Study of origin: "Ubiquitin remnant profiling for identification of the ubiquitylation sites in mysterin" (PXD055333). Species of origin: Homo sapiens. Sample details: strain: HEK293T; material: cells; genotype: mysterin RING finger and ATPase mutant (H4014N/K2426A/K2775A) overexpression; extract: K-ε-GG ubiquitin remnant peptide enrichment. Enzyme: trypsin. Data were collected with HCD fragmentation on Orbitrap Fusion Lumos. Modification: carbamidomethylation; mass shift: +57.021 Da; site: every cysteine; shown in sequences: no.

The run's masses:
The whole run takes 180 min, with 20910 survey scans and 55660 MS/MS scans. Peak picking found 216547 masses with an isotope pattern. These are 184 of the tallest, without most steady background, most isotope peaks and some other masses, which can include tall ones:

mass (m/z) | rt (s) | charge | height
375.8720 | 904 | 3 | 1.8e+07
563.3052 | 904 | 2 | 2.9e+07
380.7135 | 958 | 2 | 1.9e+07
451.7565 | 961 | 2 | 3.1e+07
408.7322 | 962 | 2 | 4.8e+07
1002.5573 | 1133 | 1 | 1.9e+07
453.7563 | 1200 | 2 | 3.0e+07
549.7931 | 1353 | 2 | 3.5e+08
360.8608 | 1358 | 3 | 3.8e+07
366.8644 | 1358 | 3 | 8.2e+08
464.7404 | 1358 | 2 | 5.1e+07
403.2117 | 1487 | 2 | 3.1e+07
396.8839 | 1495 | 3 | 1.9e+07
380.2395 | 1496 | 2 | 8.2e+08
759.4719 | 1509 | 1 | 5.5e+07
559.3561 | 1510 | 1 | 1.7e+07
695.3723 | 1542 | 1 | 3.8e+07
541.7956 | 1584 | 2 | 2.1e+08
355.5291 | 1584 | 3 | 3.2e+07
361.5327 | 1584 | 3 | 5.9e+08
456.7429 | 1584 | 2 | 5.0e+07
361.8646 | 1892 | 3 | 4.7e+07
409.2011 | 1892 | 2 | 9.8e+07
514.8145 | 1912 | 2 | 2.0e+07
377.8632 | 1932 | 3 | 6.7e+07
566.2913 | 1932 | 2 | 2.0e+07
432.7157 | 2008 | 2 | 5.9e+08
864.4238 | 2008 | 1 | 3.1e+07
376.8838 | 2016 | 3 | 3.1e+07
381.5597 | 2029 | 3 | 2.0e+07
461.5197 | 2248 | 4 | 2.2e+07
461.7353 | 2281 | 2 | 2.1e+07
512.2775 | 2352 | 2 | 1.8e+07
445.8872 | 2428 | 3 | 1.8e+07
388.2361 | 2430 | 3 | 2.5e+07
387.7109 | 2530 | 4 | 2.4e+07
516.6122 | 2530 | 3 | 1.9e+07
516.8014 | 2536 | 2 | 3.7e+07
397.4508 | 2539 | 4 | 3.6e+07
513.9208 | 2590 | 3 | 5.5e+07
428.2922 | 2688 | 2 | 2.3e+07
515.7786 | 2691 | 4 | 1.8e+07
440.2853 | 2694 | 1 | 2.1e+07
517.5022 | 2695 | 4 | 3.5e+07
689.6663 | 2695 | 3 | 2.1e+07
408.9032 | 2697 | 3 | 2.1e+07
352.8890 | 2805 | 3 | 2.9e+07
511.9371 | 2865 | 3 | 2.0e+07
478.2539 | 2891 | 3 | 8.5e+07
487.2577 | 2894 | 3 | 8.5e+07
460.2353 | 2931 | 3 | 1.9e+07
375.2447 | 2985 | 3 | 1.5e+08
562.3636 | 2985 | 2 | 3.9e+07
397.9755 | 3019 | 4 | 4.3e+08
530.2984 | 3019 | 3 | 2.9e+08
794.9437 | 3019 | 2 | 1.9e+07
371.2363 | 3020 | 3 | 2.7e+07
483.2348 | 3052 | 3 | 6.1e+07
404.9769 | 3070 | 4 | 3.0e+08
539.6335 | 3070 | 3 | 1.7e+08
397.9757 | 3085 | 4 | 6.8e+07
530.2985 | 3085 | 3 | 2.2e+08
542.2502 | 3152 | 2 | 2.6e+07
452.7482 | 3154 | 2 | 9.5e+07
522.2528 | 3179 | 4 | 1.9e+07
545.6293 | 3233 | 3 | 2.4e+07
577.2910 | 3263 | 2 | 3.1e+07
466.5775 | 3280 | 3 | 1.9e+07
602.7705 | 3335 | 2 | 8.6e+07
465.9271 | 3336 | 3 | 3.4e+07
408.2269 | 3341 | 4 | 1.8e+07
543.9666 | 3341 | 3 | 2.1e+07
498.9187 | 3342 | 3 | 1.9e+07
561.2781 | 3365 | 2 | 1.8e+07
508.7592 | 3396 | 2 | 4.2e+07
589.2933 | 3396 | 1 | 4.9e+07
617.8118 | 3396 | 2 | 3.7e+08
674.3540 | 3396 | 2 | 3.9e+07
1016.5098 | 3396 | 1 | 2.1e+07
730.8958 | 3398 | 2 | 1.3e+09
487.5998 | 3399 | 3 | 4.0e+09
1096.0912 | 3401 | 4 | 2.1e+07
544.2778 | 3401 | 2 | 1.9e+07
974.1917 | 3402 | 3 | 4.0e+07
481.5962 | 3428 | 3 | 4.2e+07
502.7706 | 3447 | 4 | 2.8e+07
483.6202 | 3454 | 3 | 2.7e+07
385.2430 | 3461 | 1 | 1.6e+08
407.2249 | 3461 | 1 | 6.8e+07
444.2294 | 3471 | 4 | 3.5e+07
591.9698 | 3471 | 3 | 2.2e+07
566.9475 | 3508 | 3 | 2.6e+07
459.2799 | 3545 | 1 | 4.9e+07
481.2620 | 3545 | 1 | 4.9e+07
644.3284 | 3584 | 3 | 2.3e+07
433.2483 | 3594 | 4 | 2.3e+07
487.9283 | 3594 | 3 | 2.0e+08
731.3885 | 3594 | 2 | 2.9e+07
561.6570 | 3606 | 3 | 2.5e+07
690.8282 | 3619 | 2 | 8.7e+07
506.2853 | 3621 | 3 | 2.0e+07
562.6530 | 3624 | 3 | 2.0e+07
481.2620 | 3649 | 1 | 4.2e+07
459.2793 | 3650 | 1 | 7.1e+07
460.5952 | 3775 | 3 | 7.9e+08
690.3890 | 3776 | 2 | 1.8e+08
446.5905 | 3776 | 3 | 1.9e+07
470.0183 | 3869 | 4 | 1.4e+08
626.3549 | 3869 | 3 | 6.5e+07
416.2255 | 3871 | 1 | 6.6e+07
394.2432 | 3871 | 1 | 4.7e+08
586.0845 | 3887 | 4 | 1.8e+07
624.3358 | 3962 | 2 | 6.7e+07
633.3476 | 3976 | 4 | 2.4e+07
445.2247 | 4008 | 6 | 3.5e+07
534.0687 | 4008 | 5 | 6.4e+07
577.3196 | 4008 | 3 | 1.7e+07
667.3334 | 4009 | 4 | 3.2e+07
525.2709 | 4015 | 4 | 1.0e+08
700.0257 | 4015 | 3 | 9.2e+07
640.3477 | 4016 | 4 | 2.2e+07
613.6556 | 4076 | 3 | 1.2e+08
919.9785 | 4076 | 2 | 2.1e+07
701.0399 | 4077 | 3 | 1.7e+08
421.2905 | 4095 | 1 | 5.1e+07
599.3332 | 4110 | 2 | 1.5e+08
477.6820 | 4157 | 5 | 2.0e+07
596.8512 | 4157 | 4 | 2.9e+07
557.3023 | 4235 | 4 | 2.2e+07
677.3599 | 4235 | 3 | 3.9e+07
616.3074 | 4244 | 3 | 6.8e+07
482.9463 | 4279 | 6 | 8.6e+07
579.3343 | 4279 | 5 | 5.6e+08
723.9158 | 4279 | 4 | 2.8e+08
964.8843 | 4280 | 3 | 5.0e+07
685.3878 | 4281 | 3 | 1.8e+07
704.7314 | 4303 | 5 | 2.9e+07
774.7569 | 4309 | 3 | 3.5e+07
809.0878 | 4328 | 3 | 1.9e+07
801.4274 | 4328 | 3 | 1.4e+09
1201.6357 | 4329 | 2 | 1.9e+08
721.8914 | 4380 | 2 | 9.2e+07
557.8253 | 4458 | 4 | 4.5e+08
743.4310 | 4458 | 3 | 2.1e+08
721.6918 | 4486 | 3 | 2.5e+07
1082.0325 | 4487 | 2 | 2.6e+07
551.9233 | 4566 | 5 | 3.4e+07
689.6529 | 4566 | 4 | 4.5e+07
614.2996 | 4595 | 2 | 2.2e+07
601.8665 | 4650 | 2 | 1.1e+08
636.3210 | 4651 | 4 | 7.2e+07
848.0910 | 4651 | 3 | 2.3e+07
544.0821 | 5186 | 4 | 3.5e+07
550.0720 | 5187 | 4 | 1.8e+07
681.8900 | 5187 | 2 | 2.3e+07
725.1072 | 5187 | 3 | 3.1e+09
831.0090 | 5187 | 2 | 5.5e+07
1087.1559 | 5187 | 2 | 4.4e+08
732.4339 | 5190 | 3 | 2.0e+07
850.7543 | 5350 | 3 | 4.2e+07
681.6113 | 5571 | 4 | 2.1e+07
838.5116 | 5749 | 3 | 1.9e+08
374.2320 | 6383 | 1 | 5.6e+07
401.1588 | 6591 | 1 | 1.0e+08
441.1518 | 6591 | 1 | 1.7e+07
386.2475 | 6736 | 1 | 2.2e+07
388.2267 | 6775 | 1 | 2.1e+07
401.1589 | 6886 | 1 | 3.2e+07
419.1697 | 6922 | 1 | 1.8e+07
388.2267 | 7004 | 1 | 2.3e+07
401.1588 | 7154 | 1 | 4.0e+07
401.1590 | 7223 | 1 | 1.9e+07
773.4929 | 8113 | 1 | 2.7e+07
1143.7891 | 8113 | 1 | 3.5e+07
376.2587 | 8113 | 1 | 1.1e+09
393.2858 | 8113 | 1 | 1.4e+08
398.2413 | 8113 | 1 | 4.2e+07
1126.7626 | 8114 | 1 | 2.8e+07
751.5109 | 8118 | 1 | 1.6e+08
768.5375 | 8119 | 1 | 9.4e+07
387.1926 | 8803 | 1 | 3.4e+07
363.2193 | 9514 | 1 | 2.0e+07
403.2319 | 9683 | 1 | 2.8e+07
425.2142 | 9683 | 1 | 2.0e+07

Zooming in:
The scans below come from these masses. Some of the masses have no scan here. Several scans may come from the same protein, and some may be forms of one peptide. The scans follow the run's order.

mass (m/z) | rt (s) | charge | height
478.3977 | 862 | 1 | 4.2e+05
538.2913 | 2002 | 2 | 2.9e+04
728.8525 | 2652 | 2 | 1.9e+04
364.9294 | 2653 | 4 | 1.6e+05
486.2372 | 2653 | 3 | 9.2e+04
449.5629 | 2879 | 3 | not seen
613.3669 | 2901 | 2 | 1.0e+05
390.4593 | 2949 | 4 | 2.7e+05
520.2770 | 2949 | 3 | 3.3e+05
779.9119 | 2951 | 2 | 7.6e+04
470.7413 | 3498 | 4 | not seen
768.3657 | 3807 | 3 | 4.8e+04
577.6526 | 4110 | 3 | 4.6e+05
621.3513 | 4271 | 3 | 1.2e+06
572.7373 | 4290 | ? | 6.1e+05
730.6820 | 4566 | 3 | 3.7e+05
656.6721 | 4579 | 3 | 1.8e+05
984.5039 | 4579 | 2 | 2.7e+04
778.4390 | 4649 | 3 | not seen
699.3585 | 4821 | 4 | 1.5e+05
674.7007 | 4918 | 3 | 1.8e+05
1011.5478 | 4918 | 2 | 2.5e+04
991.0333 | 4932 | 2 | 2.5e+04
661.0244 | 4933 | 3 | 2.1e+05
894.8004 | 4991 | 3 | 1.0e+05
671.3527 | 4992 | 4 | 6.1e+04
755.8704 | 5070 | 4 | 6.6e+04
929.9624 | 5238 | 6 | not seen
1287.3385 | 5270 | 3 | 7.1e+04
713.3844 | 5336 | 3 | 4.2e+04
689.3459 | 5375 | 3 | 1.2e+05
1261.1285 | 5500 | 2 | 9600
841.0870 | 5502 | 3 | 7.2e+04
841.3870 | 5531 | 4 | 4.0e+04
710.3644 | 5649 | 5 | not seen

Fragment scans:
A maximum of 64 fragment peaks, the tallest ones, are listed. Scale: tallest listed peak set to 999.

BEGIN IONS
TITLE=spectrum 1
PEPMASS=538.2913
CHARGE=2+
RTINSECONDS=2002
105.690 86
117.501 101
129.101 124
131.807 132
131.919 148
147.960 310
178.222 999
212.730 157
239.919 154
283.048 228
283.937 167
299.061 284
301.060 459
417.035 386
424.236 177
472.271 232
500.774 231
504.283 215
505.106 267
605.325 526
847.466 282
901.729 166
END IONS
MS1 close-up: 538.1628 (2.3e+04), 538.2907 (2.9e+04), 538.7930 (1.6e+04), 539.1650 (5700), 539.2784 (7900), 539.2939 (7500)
Possible peptides: no peptide assigned

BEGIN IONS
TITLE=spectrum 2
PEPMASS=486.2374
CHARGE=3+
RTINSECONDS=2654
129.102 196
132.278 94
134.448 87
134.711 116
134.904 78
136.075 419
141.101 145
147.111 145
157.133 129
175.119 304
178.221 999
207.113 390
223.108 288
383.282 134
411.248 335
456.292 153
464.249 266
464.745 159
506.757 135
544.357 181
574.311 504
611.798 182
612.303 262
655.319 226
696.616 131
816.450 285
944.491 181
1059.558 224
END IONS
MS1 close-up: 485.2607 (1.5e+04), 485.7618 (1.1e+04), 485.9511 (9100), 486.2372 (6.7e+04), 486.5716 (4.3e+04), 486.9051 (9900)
Possible peptides:
#1 FSYDQK[+114.0429]YHVR - 99%
Protein: Ubiquitin carboxyl-terminal hydrolase 38 (USP38, Q8NB14)
Annotation: 574.311 = y4, 136.075 = immonium Y, 207.113 = a2, 411.248 = y3, 175.119 = y1, 816.450 = y5, 464.249 = y6-NH3 2+, 612.303 = y8 2+ 13C, 655.319 = y9 2+, 611.798 = y8 2+

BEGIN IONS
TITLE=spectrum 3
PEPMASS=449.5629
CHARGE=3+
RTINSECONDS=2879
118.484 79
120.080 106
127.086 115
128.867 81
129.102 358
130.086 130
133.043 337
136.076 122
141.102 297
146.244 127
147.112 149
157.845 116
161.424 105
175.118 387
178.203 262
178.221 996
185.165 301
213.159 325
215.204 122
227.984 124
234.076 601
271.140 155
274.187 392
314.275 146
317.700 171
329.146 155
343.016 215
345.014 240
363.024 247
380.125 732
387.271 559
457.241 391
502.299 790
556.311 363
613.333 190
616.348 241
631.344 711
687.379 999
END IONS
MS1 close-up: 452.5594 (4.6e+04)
Possible peptides:
#1 VK[+114.0429]DVCEDLVR - 99%
Protein: DNA-directed RNA polymerase III subunit RPC2 (POLR3B, Q9NW08)
Annotation: 502.299 = y4, 631.344 = y5, 387.271 = y3, 274.187 = y2, 457.241 = b3, 175.118 = y1, 556.311 = b4, 133.043 = immonium C(cam), 613.333 = y5-H2O

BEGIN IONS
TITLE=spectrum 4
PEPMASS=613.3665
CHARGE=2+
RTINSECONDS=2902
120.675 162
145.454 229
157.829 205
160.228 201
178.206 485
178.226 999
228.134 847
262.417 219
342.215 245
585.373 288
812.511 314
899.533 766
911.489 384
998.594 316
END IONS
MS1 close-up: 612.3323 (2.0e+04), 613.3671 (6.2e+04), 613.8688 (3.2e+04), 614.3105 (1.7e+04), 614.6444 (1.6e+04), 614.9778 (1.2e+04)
Possible peptides:
#1 GGIVSQVK[+114.0429]VPK - 75%
#2 GGIVSQVKVPK[+114.0429] - 15%
The site of the modification is ambiguous.
Protein: Ubiquitin-like modifier-activating enzyme 1 (UBA1, P22314)
Annotation (first sequence): 228.134 = b3, 899.533 = y7, 998.594 = y8, 812.511 = y6, 585.373 = y4, 342.215 = internal VK[+114.0429]

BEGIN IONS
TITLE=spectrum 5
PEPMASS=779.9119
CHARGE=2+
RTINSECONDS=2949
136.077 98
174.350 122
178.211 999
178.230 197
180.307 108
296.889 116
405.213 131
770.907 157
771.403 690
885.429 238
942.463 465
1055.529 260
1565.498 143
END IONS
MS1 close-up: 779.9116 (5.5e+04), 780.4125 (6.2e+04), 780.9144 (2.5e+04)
Possible peptides:
#1 QLYVLGHEAMK[+114.0429]R - 90%
Protein: Ubiquitin-like modifier-activating enzyme 1 (UBA1, P22314)
Annotation: 771.403 = parent-NH3 2+, 942.463 = y7, 1055.529 = y8, 885.429 = y6, 770.907 = parent-H2O 2+, 405.213 = b3, 136.077 = immonium Y

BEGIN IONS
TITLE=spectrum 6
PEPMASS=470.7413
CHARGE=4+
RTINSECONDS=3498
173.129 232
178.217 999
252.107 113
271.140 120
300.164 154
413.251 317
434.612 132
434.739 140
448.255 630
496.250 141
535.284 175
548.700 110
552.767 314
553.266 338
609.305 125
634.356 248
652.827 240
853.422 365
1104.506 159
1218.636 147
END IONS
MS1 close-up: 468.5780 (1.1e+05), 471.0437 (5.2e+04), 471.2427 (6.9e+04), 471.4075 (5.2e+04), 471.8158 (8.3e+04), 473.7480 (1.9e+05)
Possible peptides:
#1 GK[+114.0429]LYSIGGHGNFSPGFK - 99%
Protein: Kelch-like protein 11 (KLHL11, Q9NVR0)
Annotation: 448.255 = y4, 853.422 = y8, 553.266 = y11 2+ 13C, 413.251 = b3, 552.767 = y11 2+, 652.827 = y13 2+, 535.284 = y5, 1104.506 = y11, 300.164 = b2, 609.305 = y12 2+, 252.107 = internal GGH

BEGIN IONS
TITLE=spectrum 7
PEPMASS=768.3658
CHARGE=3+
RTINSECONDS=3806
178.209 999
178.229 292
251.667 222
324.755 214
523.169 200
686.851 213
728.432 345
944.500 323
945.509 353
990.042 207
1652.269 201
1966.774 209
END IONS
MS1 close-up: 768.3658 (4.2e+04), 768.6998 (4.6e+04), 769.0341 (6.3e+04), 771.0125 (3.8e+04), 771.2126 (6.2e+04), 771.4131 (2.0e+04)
Possible peptides:
#1 LDQEEK[+114.0429]NCDIDTPLGNLSK - 60%
Protein: DNA replication ATP-dependent helicase/nuclease DNA2 (DNA2, P51530), if the peptide is right
Annotation: 945.509 = y9 13C, 728.432 = y7, 944.500 = y9

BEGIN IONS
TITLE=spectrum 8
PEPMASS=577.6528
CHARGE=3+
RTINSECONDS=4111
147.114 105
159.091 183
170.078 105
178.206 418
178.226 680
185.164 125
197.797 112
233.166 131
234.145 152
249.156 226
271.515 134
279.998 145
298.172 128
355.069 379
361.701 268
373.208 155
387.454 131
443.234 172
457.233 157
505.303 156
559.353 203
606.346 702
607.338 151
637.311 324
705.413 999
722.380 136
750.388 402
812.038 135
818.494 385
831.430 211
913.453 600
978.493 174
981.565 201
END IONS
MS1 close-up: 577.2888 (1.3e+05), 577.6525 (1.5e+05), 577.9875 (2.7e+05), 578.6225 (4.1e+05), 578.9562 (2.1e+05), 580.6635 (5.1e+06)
Possible peptides:
#1 HK[+114.0429]DAAIYLVTSLASK - 99%
Protein: Exportin-2 (CSE1L, P55060)
Annotation: 705.413 = y7, 606.346 = y6, 913.453 = b7, 750.388 = b6, 818.494 = y8, 637.311 = b5, 981.565 = y9, 457.233 = b7 2+, 505.303 = y5, 373.208 = internal TSLA, 234.145 = y2, 147.114 = y1

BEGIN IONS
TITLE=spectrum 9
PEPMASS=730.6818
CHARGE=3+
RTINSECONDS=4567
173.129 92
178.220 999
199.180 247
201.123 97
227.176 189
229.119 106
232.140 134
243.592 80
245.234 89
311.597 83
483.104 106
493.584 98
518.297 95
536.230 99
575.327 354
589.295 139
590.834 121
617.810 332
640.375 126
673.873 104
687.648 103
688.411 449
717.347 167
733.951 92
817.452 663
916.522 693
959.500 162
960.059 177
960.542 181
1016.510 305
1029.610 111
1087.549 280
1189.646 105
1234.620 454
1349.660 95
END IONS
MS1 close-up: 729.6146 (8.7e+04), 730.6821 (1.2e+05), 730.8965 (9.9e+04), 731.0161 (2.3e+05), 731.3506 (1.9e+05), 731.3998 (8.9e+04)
Possible peptides:
#1 ISFGTDYGCCIVELGK[+114.0429]TR - 99%
Protein: Exosome complex component RRP45 (EXOSC9, Q06265)
Annotation: 916.522 = y7, 817.452 = y6, 688.411 = y5, 575.327 = y4, 1029.610 = y8, 1189.646 = y9, 201.123 = b2, 518.297 = y3, 1349.660 = y10, 173.129 = a2

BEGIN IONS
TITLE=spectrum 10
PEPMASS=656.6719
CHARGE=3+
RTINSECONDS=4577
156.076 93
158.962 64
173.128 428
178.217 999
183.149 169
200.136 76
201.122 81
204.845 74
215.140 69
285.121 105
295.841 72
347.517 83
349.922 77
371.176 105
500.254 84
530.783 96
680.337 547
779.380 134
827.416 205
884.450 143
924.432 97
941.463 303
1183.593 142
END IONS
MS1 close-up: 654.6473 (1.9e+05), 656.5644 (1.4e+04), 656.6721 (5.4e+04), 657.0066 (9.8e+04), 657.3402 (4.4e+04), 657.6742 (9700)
Possible peptides:
#1 SIPICTLK[+114.0429]NFPNAIEH - 99%
Protein: Ubiquitin-like modifier-activating enzyme 1 (UBA1, P22314)
Annotation: 680.337 = y6, 173.128 = a2, 941.463 = y8, 827.416 = y7, 884.450 = y14 2+, 1183.593 = y9, 779.380 = y12 2+, 371.176 = internal PIC, 285.121 = y2, 924.432 = y8-NH3, 156.076 = y1, 201.122 = b2, 215.140 = internal TL

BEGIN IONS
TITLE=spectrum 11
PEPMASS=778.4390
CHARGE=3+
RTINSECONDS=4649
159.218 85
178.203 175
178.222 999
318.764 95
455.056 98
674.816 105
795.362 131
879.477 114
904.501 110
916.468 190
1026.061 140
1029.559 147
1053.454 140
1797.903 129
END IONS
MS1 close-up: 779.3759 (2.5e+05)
Possible peptides:
#1 VAIK[+114.0429]ANIVHLMLSSPEQIQK - 60%
Protein: Exportin-2 (CSE1L, P55060), if the peptide is right
Annotation: 916.468 = y8, 1029.559 = y9, 904.501 = y16 2+

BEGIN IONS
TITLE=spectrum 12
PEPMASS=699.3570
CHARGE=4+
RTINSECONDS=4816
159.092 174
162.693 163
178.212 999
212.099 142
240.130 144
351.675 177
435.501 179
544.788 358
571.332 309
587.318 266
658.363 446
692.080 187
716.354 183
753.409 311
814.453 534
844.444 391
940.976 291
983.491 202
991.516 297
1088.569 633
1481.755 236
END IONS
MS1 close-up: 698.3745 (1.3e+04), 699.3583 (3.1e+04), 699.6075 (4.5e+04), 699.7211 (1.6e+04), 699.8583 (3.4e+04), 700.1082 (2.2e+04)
Possible peptides:
#1 QLLHNFPPDQLTSSGAPFWSGPK[+114.0429]R - 90%
Protein: Ubiquitin-like modifier-activating enzyme 1 (UBA1, P22314)
Annotation: 1088.569 = y8, 658.363 = y5, 844.444 = y6, 544.788 = y8 2+, 753.409 = b6, 571.332 = y4, 991.516 = y7, 159.092 = immonium W

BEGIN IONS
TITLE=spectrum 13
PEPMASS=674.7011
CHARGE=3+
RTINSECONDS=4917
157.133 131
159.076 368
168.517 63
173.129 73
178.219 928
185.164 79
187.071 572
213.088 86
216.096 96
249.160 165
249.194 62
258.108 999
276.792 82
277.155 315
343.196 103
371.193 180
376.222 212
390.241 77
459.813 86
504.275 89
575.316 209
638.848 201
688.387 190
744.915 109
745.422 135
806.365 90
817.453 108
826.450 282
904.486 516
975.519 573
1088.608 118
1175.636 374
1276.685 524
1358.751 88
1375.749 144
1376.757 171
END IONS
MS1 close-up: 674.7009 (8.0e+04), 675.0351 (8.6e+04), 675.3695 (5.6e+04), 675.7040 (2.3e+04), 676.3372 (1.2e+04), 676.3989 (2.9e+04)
Possible peptides:
#1 DAAIYLVTSLASK[+114.0429]AQTQK - 99%
Protein: Exportin-2 (CSE1L, P55060)
Annotation: 258.108 = b3, 975.519 = y8, 187.071 = b2, 1276.685 = y11, 904.486 = y7, 1175.636 = y10, 159.076 = a2, 277.155 = internal IY, 826.450 = y14 2+, 376.222 = y3, 575.316 = y5, 638.848 = y11 2+, 688.387 = y12 2+, 371.193 = b4, 1376.757 = y12 13C, 249.160 = internal IY-CO, 1375.749 = y12, 745.422 = y13 2+ 13C, 1088.608 = y9, 744.915 = y13 2+, 817.453 = y6, 343.196 = a4, 504.275 = y4, 390.241 = internal IYL

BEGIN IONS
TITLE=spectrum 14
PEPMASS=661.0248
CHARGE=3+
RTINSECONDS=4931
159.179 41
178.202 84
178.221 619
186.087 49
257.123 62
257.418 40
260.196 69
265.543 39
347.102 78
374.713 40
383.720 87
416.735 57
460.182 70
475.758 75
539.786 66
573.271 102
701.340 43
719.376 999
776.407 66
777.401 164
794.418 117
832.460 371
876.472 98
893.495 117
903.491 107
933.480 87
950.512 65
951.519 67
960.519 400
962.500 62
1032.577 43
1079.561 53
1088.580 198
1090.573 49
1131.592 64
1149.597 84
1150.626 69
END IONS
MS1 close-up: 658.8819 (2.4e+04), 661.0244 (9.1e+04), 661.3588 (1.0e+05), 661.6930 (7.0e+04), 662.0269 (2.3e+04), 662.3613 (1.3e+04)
Possible peptides:
#1 QK[+114.0429]YFLVGAGAIGCELLK - 99%
Protein: Ubiquitin-like modifier-activating enzyme 1 (UBA1, P22314)
Annotation: 719.376 = y6, 960.519 = y9, 832.460 = y7, 1088.580 = y11, 777.401 = b5-NH3, 794.418 = b5, 893.495 = b6, 903.491 = y8, 876.472 = b6-NH3, 933.480 = b7-NH3, 1149.597 = b10, 347.102 = internal GCE, 475.758 = b7 2+, 260.196 = y2, 951.519 = b7 13C, 776.407 = b5-H2O, 539.786 = b9 2+, 950.512 = b7, 1131.592 = b10-H2O, 257.123 = internal GAGA, 416.735 = y7 2+, 186.087 = internal GAG

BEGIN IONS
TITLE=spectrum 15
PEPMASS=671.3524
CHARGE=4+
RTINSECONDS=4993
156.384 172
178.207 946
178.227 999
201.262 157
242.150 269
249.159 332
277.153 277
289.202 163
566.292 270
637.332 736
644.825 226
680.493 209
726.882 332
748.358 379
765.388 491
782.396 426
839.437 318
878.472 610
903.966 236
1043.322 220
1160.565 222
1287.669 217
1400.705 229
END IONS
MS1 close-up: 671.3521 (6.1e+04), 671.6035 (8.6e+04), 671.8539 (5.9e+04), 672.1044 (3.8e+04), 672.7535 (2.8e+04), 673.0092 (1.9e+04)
Possible peptides:
#1 LYGFK[+114.0429]IHPMAYQLQLQAASNFK - 90%
Protein: Casein kinase II subunit beta (CSNK2B, P67870)
Annotation: 637.332 = y6, 878.472 = y8, 765.388 = y7, 782.396 = b12 2+, 748.358 = y7-NH3, 249.159 = a2, 277.153 = b2, 566.292 = y5, 242.150 = internal QL

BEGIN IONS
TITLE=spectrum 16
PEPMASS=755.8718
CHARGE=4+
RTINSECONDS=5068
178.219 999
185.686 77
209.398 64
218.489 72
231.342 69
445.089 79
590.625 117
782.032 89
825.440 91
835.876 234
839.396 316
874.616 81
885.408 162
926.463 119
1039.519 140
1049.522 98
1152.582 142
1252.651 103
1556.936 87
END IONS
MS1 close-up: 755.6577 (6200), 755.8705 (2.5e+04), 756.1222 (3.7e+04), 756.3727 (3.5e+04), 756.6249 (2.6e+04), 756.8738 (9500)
Possible peptides:
#1 MK[+114.0429]ETAHSVLGSDANDVVITVPFDFGEK - 60%
Protein: Heat shock 70 kDa protein 14 (HSPA14, Q0VDF9), if the peptide is right
Annotation: 839.396 = y7, 835.876 = b15 2+, 885.408 = b16 2+, 1152.582 = y10, 1039.519 = y9

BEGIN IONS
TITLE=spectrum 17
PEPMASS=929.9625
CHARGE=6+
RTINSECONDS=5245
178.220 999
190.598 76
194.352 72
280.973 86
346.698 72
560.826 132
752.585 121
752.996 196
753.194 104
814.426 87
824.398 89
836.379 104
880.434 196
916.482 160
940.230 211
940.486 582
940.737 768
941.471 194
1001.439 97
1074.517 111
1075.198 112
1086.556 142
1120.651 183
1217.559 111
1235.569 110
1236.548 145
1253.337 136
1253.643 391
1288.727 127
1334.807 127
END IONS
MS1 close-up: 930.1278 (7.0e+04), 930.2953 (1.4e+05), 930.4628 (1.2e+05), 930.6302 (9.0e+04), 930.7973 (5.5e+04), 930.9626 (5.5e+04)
Possible peptides: none found

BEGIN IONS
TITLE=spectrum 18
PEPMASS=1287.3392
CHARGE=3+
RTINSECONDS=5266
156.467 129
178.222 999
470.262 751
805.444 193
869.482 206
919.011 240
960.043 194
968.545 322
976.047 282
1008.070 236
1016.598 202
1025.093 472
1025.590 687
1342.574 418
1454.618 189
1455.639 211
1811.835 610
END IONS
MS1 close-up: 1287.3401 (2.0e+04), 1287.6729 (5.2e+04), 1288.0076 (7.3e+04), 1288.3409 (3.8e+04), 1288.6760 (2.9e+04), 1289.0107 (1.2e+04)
Possible peptides:
#1 K[+114.0429]PLLESGTLGTKGNVQVVIPFLTESYSSSQDPPEK - 45%
#2 KPLLESGTLGTK[+114.0429]GNVQVVIPFLTESYSSSQDPPEK - 15%
The site of the modification is ambiguous.
Protein: Ubiquitin-like modifier-activating enzyme 1 (UBA1, P22314), if the peptide is right
Annotation (first sequence): 470.262 = y4, 1025.590 = b19 2+ 13C, 1811.835 = y16, 1025.093 = b19 2+, 968.545 = b18 2+, 919.011 = b17 2+, 869.482 = b16 2+, 960.043 = b18-NH3 2+, 805.444 = b15 2+, 1454.618 = y13

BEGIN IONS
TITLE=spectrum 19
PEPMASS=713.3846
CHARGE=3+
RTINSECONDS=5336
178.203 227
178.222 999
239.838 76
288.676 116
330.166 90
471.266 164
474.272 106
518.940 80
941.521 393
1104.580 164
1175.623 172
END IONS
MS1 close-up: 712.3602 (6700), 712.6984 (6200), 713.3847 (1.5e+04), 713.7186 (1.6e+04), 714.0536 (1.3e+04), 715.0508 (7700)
Possible peptides:
#1 IDTLMYLLAYPQK[+114.0429]PMVK - 90%
Protein: DNA-directed RNA polymerase III subunit RPC2 (POLR3B, Q9NW08)
Annotation: 941.521 = y7, 1175.623 = y9, 1104.580 = y8, 471.266 = y7 2+, 474.272 = y4, 330.166 = b3

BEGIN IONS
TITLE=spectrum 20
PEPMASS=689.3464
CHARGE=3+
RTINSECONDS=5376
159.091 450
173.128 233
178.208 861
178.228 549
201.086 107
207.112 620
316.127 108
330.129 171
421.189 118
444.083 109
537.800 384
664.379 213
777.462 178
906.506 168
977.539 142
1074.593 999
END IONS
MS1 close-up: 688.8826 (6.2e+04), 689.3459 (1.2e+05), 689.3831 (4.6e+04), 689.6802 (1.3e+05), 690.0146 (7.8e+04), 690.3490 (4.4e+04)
Possible peptides:
#1 SFWEEAELPAELFQK[+114.0429]K - 85%
Protein: DNA replication ATP-dependent helicase/nuclease DNA2 (DNA2, P51530)
Annotation: 1074.593 = y8, 207.112 = a2, 159.091 = immonium W, 537.800 = y8 2+, 664.379 = y4, 777.462 = y5, 330.129 = internal EEA, 906.506 = y6, 977.539 = y7, 421.189 = b3, 316.127 = internal WE, 201.086 = internal EA

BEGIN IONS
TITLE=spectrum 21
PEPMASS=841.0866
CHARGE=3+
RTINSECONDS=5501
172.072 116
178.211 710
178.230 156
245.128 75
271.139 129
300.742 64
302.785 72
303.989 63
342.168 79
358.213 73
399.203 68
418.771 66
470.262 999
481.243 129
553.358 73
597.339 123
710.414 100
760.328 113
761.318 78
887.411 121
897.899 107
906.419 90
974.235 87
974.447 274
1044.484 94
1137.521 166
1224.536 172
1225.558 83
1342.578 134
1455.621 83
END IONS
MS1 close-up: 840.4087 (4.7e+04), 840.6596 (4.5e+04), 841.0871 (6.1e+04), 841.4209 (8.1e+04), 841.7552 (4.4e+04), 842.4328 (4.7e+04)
Possible peptides:
#1 GNVQVVIPFLTESYSSSQDPPEK - 90%
Protein: Ubiquitin-like modifier-activating enzyme 1 (UBA1, P22314)
Annotation: 470.262 = y4, 974.447 = y9, 1224.536 = y11, 1137.521 = y10, 481.243 = b5-NH3, 271.139 = b3, 597.339 = b6, 887.411 = y8, 172.072 = b2, 897.899 = y16-NH3 2+, 710.414 = b7, 906.419 = y16 2+, 245.128 = internal PF, 358.213 = internal IPF, 399.203 = b4

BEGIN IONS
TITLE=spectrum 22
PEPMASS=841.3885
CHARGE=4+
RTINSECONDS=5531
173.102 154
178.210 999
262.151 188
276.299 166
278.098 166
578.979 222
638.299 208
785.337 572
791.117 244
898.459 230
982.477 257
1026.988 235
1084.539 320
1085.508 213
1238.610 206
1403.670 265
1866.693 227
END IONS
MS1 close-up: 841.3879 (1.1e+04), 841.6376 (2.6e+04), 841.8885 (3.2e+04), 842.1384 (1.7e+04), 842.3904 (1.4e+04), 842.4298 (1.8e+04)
Possible peptides:
#1 DSPSAVFEQDLENKEMSK[+114.0429]EWFLFNDSR - 35%
#2 DSPSAVFEQDLENK[+114.0429]EMSKEWFLFNDSR - 25%
The site of the modification is ambiguous.
Protein: Ubiquitin carboxyl-terminal hydrolase 38 (USP38, Q8NB14), if the peptide is right
Annotation (first sequence): 1084.539 = y8, 1403.670 = y21 2+, 898.459 = y7, 638.299 = y5, 262.151 = y2

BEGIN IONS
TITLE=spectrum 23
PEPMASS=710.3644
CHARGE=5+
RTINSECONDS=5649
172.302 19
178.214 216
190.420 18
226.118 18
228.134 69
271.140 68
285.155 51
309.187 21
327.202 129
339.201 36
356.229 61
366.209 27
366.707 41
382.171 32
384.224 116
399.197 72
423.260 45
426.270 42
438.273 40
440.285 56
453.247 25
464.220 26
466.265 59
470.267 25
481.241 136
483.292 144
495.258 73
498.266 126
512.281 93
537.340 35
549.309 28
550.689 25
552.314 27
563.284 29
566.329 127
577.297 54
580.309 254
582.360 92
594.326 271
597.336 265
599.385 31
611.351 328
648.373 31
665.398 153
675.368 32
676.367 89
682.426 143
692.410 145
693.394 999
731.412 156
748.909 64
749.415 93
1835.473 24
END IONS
Compared with scan 21, the neutral mass is about 1026.55 Da heavier. The peaks in common include that scan's b3, b4 and b6.
Possible peptides:
#1 GNVQVVIPFLTESYSSSQDPPEK[+114.0429]SIPICTLK - 60%
Protein: Ubiquitin-like modifier-activating enzyme 1 (UBA1, P22314), if the peptide is right
Annotation: 693.394 = b7-NH3, 597.336 = b6, 580.309 = b6-NH3, 731.412 = y6, 692.410 = b7-H2O, 481.241 = b5-NH3, 327.202 = internal VQV, 498.266 = b5, 749.415 = y12 2+ 13C, 399.197 = b4, 228.134 = internal VQ, 271.140 = b3, 748.909 = y12 2+, 466.265 = y8 2+, 440.285 = internal QVVI, 426.270 = internal VQVV, 382.171 = b4-NH3, 366.209 = y6 2+

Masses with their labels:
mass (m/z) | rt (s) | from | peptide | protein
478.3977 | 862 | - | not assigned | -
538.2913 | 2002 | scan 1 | not assigned | -
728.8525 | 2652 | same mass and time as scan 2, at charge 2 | FSYDQK[+114.0429]YHVR | USP38
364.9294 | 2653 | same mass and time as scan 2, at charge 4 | FSYDQK[+114.0429]YHVR | USP38
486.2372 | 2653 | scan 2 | FSYDQK[+114.0429]YHVR | USP38
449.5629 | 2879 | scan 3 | VK[+114.0429]DVCEDLVR | POLR3B
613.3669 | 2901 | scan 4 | GGIVSQVK[+114.0429]VPK (site uncertain) | UBA1
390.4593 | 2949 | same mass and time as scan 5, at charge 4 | QLYVLGHEAMK[+114.0429]R | UBA1
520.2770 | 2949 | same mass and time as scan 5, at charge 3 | QLYVLGHEAMK[+114.0429]R | UBA1
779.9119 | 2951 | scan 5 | QLYVLGHEAMK[+114.0429]R | UBA1
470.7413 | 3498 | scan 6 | GK[+114.0429]LYSIGGHGNFSPGFK | KLHL11
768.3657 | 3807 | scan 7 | LDQEEK[+114.0429]NCDIDTPLGNLSK (uncertain) | DNA2, if the peptide is right
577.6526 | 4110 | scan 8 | HK[+114.0429]DAAIYLVTSLASK | CSE1L
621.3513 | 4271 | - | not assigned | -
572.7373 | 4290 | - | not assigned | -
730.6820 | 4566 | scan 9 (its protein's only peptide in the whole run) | ISFGTDYGCCIVELGK[+114.0429]TR | EXOSC9 (rests on one peptide)
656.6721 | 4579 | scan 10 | SIPICTLK[+114.0429]NFPNAIEH | UBA1
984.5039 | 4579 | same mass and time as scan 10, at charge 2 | SIPICTLK[+114.0429]NFPNAIEH | UBA1
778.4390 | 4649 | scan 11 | VAIK[+114.0429]ANIVHLMLSSPEQIQK (uncertain) | CSE1L, if the peptide is right
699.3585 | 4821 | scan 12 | QLLHNFPPDQLTSSGAPFWSGPK[+114.0429]R | UBA1
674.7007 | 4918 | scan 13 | DAAIYLVTSLASK[+114.0429]AQTQK | CSE1L
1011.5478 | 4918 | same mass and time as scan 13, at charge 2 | DAAIYLVTSLASK[+114.0429]AQTQK | CSE1L
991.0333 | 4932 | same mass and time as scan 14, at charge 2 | QK[+114.0429]YFLVGAGAIGCELLK | UBA1
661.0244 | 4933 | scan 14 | QK[+114.0429]YFLVGAGAIGCELLK | UBA1
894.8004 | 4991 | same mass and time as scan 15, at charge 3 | LYGFK[+114.0429]IHPMAYQLQLQAASNFK | CSNK2B
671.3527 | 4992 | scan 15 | LYGFK[+114.0429]IHPMAYQLQLQAASNFK | CSNK2B
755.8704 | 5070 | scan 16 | MK[+114.0429]ETAHSVLGSDANDVVITVPFDFGEK (uncertain) | HSPA14, if the peptide is right
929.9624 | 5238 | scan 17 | not assigned | -
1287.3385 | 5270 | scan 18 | K[+114.0429]PLLESGTLGTKGNVQVVIPFLTESYSSSQDPPEK (only a guess) | UBA1, if the peptide is right
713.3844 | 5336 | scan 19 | IDTLMYLLAYPQK[+114.0429]PMVK | POLR3B
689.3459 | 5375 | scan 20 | SFWEEAELPAELFQK[+114.0429]K | DNA2
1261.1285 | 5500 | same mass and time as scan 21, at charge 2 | GNVQVVIPFLTESYSSSQDPPEK | UBA1
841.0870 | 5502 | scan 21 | GNVQVVIPFLTESYSSSQDPPEK | UBA1
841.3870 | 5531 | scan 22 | DSPSAVFEQDLENKEMSK[+114.0429]EWFLFNDSR (only a guess) | USP38, if the peptide is right
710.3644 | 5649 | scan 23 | GNVQVVIPFLTESYSSSQDPPEK[+114.0429]SIPICTLK (uncertain) | UBA1, if the peptide is right

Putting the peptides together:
- Scans 3 and 19: 2 peptides of DNA-directed RNA polymerase III subunit RPC2 (POLR3B, Q9NW08). These scans cover residues 705-721 and 969-978 of its 1133 residues.
- Scans 4, 5, 10, 12, 14 and 21: 6 peptides of Ubiquitin-like modifier-activating enzyme 1 (UBA1, P22314). These scans cover residues 58-69, 289-299, 469-485, 605-643 and 724-747 of its 1058 residues. Scans 18 and 23 may belong here too.
- Scans 8 and 13: 2 peptides of Exportin-2 (CSE1L, P55060). These scans cover residues 426-445 of its 971 residues. Scan 11 may belong here too.